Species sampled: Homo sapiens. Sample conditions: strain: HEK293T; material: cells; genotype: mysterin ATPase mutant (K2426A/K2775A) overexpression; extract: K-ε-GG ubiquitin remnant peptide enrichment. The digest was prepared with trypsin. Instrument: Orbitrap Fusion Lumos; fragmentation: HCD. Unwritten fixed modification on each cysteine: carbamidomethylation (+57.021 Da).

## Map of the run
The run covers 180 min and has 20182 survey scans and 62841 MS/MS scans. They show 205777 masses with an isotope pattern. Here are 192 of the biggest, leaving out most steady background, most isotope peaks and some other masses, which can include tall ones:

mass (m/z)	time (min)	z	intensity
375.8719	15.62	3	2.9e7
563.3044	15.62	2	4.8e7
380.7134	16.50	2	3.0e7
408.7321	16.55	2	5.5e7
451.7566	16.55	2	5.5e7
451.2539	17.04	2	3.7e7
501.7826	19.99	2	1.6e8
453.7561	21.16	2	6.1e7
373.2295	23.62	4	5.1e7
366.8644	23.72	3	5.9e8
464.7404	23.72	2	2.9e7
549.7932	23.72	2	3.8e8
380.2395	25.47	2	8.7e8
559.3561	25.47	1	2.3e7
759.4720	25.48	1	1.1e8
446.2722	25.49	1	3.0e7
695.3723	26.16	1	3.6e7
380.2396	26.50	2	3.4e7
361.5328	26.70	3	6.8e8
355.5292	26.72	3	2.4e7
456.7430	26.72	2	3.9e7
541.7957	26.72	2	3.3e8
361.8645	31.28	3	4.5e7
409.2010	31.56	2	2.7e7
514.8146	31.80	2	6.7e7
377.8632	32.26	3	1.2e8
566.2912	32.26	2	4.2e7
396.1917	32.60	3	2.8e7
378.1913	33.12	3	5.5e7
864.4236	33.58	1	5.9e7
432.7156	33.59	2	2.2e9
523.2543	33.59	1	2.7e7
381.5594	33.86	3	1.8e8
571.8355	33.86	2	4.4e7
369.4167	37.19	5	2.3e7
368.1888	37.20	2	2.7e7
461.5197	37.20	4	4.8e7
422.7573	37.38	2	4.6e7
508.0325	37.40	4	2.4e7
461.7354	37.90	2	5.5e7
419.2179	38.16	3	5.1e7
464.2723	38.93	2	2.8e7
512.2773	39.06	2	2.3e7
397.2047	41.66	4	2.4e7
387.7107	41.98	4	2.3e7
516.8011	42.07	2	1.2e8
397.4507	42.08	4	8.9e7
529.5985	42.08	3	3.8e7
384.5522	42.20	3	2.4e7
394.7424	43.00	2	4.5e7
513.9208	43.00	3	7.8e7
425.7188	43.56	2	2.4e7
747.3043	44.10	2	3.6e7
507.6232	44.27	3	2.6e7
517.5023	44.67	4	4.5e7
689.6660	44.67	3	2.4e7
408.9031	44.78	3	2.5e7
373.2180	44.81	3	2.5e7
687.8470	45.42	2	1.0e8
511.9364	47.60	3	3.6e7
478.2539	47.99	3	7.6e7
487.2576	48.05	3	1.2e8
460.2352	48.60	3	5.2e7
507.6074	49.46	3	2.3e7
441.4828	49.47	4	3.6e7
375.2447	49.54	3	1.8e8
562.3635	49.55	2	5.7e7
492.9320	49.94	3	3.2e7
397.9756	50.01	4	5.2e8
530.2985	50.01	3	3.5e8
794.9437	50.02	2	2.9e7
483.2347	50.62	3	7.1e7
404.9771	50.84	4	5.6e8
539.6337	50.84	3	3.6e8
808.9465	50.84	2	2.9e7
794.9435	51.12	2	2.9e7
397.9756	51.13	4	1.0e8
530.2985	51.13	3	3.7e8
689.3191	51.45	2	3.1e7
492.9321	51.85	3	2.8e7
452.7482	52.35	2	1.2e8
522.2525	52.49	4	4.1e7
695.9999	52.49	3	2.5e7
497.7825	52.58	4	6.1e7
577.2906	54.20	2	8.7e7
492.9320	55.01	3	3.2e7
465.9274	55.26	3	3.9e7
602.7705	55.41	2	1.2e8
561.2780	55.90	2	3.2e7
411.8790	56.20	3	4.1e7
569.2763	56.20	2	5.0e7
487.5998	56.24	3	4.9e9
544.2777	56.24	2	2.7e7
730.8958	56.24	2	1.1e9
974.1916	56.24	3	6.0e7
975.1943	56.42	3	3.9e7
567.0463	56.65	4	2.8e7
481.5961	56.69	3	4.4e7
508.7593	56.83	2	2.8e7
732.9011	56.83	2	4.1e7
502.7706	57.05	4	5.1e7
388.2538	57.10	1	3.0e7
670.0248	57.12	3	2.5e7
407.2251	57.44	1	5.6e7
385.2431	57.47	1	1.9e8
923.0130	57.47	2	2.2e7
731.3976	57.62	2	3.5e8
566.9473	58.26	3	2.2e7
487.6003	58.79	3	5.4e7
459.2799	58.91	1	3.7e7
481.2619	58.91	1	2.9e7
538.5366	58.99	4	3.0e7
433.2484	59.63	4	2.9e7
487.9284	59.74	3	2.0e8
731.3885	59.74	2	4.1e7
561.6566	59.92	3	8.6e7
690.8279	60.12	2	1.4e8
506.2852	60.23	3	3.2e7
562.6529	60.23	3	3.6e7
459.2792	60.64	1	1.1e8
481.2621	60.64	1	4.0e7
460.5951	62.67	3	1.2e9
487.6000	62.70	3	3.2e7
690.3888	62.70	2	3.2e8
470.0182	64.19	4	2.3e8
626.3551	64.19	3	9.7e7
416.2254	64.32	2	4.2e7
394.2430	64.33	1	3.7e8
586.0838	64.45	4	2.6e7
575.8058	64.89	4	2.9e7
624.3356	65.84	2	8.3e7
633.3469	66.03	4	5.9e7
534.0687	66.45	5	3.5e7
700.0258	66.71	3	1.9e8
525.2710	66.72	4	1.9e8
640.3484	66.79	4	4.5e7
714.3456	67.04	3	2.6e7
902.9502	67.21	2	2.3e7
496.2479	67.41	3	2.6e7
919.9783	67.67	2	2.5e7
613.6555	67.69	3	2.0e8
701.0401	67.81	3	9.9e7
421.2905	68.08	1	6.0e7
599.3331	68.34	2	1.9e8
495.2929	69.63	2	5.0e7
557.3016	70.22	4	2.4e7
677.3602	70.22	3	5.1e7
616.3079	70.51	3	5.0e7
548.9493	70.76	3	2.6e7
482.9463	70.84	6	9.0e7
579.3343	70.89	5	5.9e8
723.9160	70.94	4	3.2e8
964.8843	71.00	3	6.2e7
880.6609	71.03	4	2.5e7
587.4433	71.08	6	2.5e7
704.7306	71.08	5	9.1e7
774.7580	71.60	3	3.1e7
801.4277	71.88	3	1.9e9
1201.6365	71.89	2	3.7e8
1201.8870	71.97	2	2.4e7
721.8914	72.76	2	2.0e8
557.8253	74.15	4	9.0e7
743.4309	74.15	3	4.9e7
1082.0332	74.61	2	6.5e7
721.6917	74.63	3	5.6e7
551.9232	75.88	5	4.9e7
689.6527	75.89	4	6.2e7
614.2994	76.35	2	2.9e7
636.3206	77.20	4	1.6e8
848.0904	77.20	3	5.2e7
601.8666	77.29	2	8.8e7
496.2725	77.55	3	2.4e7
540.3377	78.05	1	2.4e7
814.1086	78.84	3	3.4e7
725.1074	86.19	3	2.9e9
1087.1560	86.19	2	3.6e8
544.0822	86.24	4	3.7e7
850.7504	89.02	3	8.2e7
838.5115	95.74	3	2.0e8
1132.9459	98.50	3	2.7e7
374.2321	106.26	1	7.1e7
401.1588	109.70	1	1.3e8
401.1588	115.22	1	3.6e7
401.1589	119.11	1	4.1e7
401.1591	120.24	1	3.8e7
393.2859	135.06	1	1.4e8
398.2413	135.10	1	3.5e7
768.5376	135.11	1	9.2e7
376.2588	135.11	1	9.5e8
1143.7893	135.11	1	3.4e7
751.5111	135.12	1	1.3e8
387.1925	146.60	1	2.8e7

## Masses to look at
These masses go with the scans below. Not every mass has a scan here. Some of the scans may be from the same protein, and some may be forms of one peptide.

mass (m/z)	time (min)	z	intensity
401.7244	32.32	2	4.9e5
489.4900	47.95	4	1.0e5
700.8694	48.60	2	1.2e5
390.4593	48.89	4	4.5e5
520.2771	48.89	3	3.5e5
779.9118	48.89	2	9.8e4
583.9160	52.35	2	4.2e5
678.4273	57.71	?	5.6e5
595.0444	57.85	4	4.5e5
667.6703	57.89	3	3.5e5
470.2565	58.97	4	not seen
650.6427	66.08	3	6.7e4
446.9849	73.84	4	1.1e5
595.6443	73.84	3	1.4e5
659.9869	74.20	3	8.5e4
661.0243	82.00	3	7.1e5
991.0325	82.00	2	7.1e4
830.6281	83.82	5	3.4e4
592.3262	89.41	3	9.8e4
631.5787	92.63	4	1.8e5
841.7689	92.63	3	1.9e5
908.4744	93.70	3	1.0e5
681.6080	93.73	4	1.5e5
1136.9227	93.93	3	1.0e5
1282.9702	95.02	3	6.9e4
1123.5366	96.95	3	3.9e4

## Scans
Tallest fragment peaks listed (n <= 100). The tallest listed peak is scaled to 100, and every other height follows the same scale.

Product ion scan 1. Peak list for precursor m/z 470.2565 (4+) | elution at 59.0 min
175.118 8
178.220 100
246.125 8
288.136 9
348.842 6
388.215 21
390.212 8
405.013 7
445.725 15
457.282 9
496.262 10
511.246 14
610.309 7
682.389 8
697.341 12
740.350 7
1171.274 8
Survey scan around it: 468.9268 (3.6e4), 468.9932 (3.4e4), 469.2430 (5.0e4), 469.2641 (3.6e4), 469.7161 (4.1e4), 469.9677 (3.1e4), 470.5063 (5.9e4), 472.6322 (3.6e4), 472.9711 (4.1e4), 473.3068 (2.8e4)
Fragment ions: 175.118 -> y1, 457.282 -> b3, 496.262 -> y4, 610.309 -> y5, 682.389 -> b5, 697.341 -> y6
Rank 1: K(+114.04)TLPQICLLSNPHSR
Confidence in the match: 0.90

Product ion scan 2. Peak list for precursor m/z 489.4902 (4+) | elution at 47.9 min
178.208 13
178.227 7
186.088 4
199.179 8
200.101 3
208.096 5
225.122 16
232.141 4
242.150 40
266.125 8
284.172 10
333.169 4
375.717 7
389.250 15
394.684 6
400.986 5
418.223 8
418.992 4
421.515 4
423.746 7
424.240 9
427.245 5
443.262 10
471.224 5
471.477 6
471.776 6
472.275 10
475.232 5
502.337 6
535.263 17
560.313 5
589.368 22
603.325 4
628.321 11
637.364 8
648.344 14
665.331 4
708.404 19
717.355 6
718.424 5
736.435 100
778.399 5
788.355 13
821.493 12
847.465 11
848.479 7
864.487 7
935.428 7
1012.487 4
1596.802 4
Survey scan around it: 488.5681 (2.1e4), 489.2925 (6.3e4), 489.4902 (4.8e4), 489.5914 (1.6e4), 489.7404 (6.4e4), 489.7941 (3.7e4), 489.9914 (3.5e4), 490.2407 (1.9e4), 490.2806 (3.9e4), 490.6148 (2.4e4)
Fragment ions: 284.172 -> y2, 394.684 -> y6^2, 418.223 -> b7^2, 628.321 -> y5, 788.355 -> y6, 935.428 -> y7
Rank 1: K(+114.04)AAHEALGQFCCALHK
Confidence in the match: 0.90

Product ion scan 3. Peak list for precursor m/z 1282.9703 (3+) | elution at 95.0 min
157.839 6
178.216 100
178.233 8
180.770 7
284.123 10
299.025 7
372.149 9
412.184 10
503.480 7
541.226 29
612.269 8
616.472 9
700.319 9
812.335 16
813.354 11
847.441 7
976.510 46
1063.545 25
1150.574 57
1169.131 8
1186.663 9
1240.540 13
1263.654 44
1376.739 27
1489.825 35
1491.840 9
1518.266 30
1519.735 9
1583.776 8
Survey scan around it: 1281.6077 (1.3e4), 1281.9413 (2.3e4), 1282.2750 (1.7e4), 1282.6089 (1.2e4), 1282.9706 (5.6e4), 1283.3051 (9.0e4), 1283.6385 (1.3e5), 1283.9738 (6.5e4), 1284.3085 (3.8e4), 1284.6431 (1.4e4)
Fragment ions: 284.123 -> APD internal, 412.184 -> PDAGA internal, 541.226 -> PDAGAE internal, 612.269 -> b7, 812.335 -> b9, 976.510 -> y8, 1063.545 -> y9, 1150.574 -> y10, 1263.654 -> y11, 1376.739 -> y12, 1489.825 -> y13, 1518.266 -> y27^2
Rank 1: EAAPDAGAEPITADSDPAYSSK(+114.04)VLLLSSPGLEELYR
Confidence in the match: 0.60

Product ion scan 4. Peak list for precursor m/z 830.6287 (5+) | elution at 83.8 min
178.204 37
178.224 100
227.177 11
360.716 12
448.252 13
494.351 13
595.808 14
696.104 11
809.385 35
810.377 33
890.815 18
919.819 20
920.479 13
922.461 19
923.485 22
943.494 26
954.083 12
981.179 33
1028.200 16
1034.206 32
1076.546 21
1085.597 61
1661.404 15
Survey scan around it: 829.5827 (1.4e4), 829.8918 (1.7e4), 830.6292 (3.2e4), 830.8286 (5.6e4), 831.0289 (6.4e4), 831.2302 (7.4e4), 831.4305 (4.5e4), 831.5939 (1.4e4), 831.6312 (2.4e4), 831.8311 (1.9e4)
Fragment ions: 448.252 -> y4, 809.385 -> b7, 922.461 -> b8, 981.179 -> y26^3, 1076.546 -> y29^3, 1085.597 -> y10
Rank 1: IHVSDQELQSANASVDDSRLEELK(+114.04)ATLPSPDKLPGFK
Confidence in the match: 0.60

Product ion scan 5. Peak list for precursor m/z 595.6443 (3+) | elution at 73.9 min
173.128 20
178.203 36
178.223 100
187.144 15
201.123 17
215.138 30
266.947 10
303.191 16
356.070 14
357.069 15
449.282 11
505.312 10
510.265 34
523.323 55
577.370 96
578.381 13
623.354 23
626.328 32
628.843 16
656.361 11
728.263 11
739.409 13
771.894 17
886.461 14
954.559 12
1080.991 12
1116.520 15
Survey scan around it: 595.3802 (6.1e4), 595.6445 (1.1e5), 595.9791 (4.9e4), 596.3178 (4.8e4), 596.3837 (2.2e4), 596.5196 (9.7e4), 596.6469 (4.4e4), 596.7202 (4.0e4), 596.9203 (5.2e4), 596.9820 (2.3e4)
Fragment ions: 215.138 -> a2, 626.328 -> y5, 739.409 -> y6, 771.894 -> y12^2, 886.461 -> y7, 1116.520 -> y9
Rank 1: EIAK(+114.04)LDDFLDLNHK
Confidence in the match: 0.90

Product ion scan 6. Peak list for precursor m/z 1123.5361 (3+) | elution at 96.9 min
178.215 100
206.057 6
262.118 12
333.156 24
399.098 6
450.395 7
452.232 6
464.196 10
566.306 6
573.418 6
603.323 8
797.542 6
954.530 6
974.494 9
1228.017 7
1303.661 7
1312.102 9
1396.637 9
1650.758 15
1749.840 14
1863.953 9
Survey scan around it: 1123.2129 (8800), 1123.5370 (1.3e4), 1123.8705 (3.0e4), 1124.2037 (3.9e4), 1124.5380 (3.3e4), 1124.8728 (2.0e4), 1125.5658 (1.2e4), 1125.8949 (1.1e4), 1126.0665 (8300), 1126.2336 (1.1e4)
Fragment ions: 262.118 -> b2, 333.156 -> b3, 464.196 -> b4, 603.323 -> y5, 974.494 -> y7, 1303.661 -> y10, 1396.637 -> y25^2, 1650.758 -> y13, 1749.840 -> y14
Rank 1: NFAMIGLGCGEGGEIIVTDMDTIEK(+114.04)SNLNR
Confidence in the match: 0.90

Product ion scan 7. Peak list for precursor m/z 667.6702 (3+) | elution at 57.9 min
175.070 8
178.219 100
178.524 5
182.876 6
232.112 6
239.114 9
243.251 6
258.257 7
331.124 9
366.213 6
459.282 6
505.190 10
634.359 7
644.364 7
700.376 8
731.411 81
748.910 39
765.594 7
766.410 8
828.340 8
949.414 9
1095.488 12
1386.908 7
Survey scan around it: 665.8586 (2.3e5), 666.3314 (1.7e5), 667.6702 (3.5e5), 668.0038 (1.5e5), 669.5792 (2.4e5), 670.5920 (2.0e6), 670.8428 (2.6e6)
Fragment ions: 175.070 -> b2, 331.124 -> SQD internal, 366.213 -> y6^2, 505.190 -> b5, 634.359 -> y5, 700.376 -> y11^2, 731.411 -> y6, 748.910 -> y12^2, 766.410 -> PPEK(+114.04)SI internal, 828.340 -> b8
Rank 1: SSSQDPPEK(+114.04)SIPICTLK
Confidence in the match: 0.90

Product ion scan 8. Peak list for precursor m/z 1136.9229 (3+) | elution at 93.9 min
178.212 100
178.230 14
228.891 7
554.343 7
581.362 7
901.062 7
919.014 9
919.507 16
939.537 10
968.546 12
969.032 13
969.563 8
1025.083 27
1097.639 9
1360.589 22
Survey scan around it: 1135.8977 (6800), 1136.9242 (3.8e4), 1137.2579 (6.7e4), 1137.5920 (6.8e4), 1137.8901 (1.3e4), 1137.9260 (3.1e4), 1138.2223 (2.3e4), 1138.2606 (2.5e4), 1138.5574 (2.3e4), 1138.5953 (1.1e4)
Fragment ions: 581.362 -> b5, 919.014 -> b17^2, 939.537 -> b9, 968.546 -> b18^2, 1025.083 -> b19^2, 1097.639 -> b11, 1360.589 -> y12
Rank 1: KPLLESGTLGTK(+114.04)GNVQVVIPFLTESYSSSQD
Confidence in the match: 0.40
Alternative assignments: K(+114.04)PLLESGTLGTKGNVQVVIPFLTESYSSSQD, probability 0.20

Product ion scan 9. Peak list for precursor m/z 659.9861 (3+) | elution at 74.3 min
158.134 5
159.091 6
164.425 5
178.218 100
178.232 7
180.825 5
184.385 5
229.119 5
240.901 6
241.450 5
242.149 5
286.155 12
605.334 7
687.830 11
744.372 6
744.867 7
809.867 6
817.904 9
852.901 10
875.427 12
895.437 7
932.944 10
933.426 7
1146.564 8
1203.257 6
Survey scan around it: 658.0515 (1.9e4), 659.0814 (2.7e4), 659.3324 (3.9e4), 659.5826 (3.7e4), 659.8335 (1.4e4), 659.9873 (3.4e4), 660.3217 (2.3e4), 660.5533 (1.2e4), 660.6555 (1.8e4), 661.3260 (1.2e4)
Fragment ions: 159.091 -> immonium W, 229.119 -> b2, 286.155 -> y2-H2O, 687.830 -> y9^2, 744.372 -> y10^2, 744.867 -> b11^2, 817.904 -> y11^2, 875.427 -> y12^2, 895.437 -> y5, 932.944 -> y13^2, 1146.564 -> y7
Rank 1: LDDFLDLNHK(+114.04)YWER
Confidence in the match: 0.99

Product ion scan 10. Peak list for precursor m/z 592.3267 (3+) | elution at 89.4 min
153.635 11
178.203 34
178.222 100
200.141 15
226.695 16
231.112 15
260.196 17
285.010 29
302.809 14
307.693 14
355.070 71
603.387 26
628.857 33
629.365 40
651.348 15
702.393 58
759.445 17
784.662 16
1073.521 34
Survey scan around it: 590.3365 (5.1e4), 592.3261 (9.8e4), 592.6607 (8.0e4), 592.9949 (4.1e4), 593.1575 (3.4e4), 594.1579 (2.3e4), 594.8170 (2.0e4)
Fragment ions: 231.112 -> a2, 260.196 -> y2, 603.387 -> y4, 628.857 -> y9^2, 702.393 -> y10^2, 1073.521 -> b8
Rank 1: (-17.03)-QFLFRPWDVTK(+114.04)LK
Confidence in the match: 0.85
Alternative assignments: (-17.03)-QFLFRPWDVTKLK(+114.04), probability 0.05

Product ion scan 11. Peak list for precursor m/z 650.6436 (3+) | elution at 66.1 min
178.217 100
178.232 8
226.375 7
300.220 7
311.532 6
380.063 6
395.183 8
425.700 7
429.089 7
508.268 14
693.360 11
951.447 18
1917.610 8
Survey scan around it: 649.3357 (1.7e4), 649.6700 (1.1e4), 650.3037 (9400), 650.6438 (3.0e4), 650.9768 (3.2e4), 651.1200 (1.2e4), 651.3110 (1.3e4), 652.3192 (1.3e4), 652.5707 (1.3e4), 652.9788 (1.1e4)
Fragment ions: 395.183 -> b3, 508.268 -> b4, 693.360 -> y4, 951.447 -> y6
Rank 1: HAWLYQAEEEFEK(+114.04)R
Confidence in the match: 0.90

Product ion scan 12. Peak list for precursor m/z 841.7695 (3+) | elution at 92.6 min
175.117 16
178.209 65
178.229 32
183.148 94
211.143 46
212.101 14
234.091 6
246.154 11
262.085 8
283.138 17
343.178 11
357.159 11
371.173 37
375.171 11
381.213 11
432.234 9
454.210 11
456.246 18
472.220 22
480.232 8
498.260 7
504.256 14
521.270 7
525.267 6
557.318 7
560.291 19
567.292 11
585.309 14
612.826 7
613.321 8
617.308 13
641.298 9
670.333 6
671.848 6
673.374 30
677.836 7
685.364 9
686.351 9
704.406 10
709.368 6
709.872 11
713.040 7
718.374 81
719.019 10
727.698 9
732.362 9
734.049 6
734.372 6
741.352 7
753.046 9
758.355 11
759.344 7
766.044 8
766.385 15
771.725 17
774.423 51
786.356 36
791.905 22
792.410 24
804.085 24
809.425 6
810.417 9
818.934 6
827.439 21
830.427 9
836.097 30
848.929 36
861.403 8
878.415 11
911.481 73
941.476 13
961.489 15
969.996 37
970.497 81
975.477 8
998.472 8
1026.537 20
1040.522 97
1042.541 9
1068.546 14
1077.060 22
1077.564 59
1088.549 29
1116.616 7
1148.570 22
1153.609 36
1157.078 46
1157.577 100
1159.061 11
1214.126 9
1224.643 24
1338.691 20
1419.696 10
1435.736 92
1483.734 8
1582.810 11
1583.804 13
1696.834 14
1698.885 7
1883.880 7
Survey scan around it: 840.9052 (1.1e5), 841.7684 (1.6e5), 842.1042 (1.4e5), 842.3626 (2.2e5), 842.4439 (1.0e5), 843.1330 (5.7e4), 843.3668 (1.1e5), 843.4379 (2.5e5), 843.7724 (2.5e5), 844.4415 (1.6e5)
Fragment ions: 175.117 -> y1, 183.148 -> a2, 211.143 -> b2, 212.101 -> PN internal, 234.091 -> CT-CO internal, 246.154 -> y2, 262.085 -> CT internal, 283.138 -> PNA internal, 343.178 -> a3, 357.159 -> ICT-H2O internal, 371.173 -> b3, 375.171 -> ICT internal, 432.234 -> y3, 454.210 -> b4-H2O, 456.246 -> y7^2, 472.220 -> b4, 504.256 -> K(+114.04)NF internal, 525.267 -> PNAIE internal, 560.291 -> y4, 567.292 -> b5-H2O, 585.309 -> b5, 612.826 -> y10^2, 617.308 -> CTLK(+114.04) internal, 673.374 -> y5, 709.368 -> y12-H2O^2, 709.872 -> y12-H2O^2 isotope, 718.374 -> y12^2, 771.725 -> y18^3, 774.423 -> y6, 791.905 -> y13^2, 792.410 -> y13^2 isotope, 809.425 -> b6-H2O, 810.417 -> b6-NH3, 827.439 -> b6, 836.097 -> precursor-NH3^3, 848.929 -> y14^2, 911.481 -> y7, 941.476 -> b7, 961.489 -> y15-NH3^2, 969.996 -> y15^2, 970.497 -> y15^2 isotope, 1026.537 -> y16^2, 1040.522 -> y8, 1068.546 -> y17-NH3^2, 1077.060 -> y17^2, 1088.549 -> b8, 1148.570 -> y18-NH3^2, 1153.609 -> y9, 1157.078 -> y18^2, 1157.577 -> y18^2 isotope, 1224.643 -> y10, 1338.691 -> y11, 1435.736 -> y12, 1582.810 -> y13, 1583.804 -> y13 isotope, 1696.834 -> y14
Rank 1: PICTLK(+114.04)NFPNAIEHTLQWAR
Confidence in the match: 0.99

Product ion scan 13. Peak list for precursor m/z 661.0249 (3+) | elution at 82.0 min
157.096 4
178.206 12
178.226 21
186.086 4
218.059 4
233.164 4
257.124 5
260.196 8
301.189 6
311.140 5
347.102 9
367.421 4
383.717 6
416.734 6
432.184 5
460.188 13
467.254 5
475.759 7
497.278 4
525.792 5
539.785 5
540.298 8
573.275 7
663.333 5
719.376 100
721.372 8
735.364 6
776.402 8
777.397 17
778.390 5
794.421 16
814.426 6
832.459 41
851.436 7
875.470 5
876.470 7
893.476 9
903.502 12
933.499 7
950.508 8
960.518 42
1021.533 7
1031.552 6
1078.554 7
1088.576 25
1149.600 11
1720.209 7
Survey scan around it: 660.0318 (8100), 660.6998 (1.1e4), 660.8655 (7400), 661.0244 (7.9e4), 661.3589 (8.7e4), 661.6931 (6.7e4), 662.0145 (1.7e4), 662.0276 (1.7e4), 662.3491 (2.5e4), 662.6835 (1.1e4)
Fragment ions: 157.096 -> VG internal, 186.086 -> GAG internal, 218.059 -> GC internal, 257.124 -> GAGA internal, 260.196 -> y2, 311.140 -> YF internal, 347.102 -> GCE internal, 416.734 -> y7^2, 460.188 -> IGCE internal, 467.254 -> b7-NH3^2, 475.759 -> b7^2, 539.785 -> b9^2, 663.333 -> b4-H2O, 719.376 -> y6, 776.402 -> b5-H2O, 777.397 -> b5-NH3, 794.421 -> b5, 832.459 -> y7, 875.470 -> b6-H2O, 876.470 -> b6-NH3, 893.476 -> b6, 903.502 -> y8, 933.499 -> b7-NH3, 950.508 -> b7, 960.518 -> y9, 1021.533 -> b8, 1031.552 -> y10, 1078.554 -> b9, 1088.576 -> y11, 1149.600 -> b10
Rank 1: QK(+114.04)YFLVGAGAIGCELLK
Confidence in the match: 0.99

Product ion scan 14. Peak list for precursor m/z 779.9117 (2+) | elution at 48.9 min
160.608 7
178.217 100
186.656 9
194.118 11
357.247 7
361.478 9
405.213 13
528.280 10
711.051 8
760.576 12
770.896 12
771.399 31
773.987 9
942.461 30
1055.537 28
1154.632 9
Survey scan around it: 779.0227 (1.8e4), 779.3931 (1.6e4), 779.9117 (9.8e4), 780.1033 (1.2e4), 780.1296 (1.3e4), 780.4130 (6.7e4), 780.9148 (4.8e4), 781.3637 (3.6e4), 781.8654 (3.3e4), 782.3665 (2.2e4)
Fragment ions: 405.213 -> b3, 528.280 -> y8^2, 770.896 -> precursor-H2O^2, 771.399 -> precursor-NH3^2, 942.461 -> y7, 1055.537 -> y8, 1154.632 -> y9
Rank 1: QLYVLGHEAMK(+114.04)R
Confidence in the match: 0.90

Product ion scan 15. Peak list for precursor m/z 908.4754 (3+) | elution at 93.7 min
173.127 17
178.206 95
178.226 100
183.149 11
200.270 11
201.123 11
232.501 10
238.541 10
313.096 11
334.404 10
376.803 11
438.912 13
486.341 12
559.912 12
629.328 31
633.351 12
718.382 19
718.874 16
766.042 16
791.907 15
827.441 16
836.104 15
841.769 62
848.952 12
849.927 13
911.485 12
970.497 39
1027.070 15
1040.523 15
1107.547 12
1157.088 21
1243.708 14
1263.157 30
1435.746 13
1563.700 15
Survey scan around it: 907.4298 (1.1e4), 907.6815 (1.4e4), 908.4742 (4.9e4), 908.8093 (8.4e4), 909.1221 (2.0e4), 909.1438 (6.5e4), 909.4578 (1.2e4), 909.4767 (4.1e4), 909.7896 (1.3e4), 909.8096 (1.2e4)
Compared with scan 12, the neutral mass is about 200.12 Da heavier. Shared peaks include scan 12's y7, y8, y12, y12^2, y13^2 and y18^2.
Fragment ions: 173.127 -> a2, 201.123 -> b2, 718.382 -> y12^2, 791.907 -> y13^2, 841.769 -> y20^3, 911.485 -> y7, 1040.523 -> y8, 1157.088 -> y18^2, 1435.746 -> y12
Rank 1: SIPICTLK(+114.04)NFPNAIEHTLQWAR
Confidence in the match: 0.90

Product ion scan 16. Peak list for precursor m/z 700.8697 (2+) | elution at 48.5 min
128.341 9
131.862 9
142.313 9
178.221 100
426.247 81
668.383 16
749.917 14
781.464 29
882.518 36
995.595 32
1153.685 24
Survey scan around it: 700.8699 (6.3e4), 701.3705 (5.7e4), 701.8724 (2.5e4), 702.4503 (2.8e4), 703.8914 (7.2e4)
Fragment ions: 426.247 -> y4, 668.383 -> y5, 781.464 -> y6, 882.518 -> y7, 995.595 -> y8, 1153.685 -> y10
Rank 1: SCGTLTLK(+114.04)PPGR
Confidence in the match: 0.99

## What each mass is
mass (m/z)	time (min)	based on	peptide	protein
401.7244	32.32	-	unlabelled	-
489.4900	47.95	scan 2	K(+114.04)AAHEALGQFCCALHK	IPO4
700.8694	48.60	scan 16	SCGTLTLK(+114.04)PPGR	IPO4
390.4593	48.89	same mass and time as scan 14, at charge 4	QLYVLGHEAMK(+114.04)R	UBA1
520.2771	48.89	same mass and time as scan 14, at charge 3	QLYVLGHEAMK(+114.04)R	UBA1
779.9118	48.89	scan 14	QLYVLGHEAMK(+114.04)R	UBA1
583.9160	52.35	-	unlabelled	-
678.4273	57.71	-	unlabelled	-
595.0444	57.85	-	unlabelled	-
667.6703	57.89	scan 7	SSSQDPPEK(+114.04)SIPICTLK	UBA1
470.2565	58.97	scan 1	K(+114.04)TLPQICLLSNPHSR	NGEF
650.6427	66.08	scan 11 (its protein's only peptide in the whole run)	HAWLYQAEEEFEK(+114.04)R	ESS2 (rests on one peptide)
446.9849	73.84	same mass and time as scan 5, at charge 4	EIAK(+114.04)LDDFLDLNHK	UBLCP1
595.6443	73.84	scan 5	EIAK(+114.04)LDDFLDLNHK	UBLCP1
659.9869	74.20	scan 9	LDDFLDLNHK(+114.04)YWER	UBLCP1
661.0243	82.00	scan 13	QK(+114.04)YFLVGAGAIGCELLK	UBA1
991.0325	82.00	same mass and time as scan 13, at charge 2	QK(+114.04)YFLVGAGAIGCELLK	UBA1
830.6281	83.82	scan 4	IHVSDQELQSANASVDDSRLEELK(+114.04)ATLPSPDKLPGFK (uncertain)	UBA1, if the peptide is right
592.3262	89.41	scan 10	(-17.03)-QFLFRPWDVTK(+114.04)LK (site uncertain)	UBA1
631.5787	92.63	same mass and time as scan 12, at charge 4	PICTLK(+114.04)NFPNAIEHTLQWAR	UBA1
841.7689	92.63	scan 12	PICTLK(+114.04)NFPNAIEHTLQWAR	UBA1
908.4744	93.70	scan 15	SIPICTLK(+114.04)NFPNAIEHTLQWAR	UBA1
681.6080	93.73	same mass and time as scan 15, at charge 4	SIPICTLK(+114.04)NFPNAIEHTLQWAR	UBA1
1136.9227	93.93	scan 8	KPLLESGTLGTK(+114.04)GNVQVVIPFLTESYSSSQD (only a guess)	UBA1, if the peptide is right
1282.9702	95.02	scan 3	EAAPDAGAEPITADSDPAYSSK(+114.04)VLLLSSPGLEELYR (uncertain)	CCAR2, if the peptide is right
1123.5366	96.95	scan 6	NFAMIGLGCGEGGEIIVTDMDTIEK(+114.04)SNLNR	UBA1

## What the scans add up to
- Scans 2 and 16: 2 peptides of Importin-4 (IPO4, Q8TEX9). These scans cover residues 715-730 and 781-792 of its 1081 residues.
- Scans 5 and 9: 2 peptides of Ubiquitin-like domain-containing CTD phosphatase 1 (UBLCP1, Q8WVY7). These scans cover residues 293-310 of its 318 residues.
- Scans 6, 7, 10, 12, 13, 14 and 15: 7 peptides of Ubiquitin-like modifier-activating enzyme 1 (UBA1, P22314). These scans cover residues 58-69, 469-528 and 619-649 of its 1058 residues. Scans 4 and 8 may belong here too.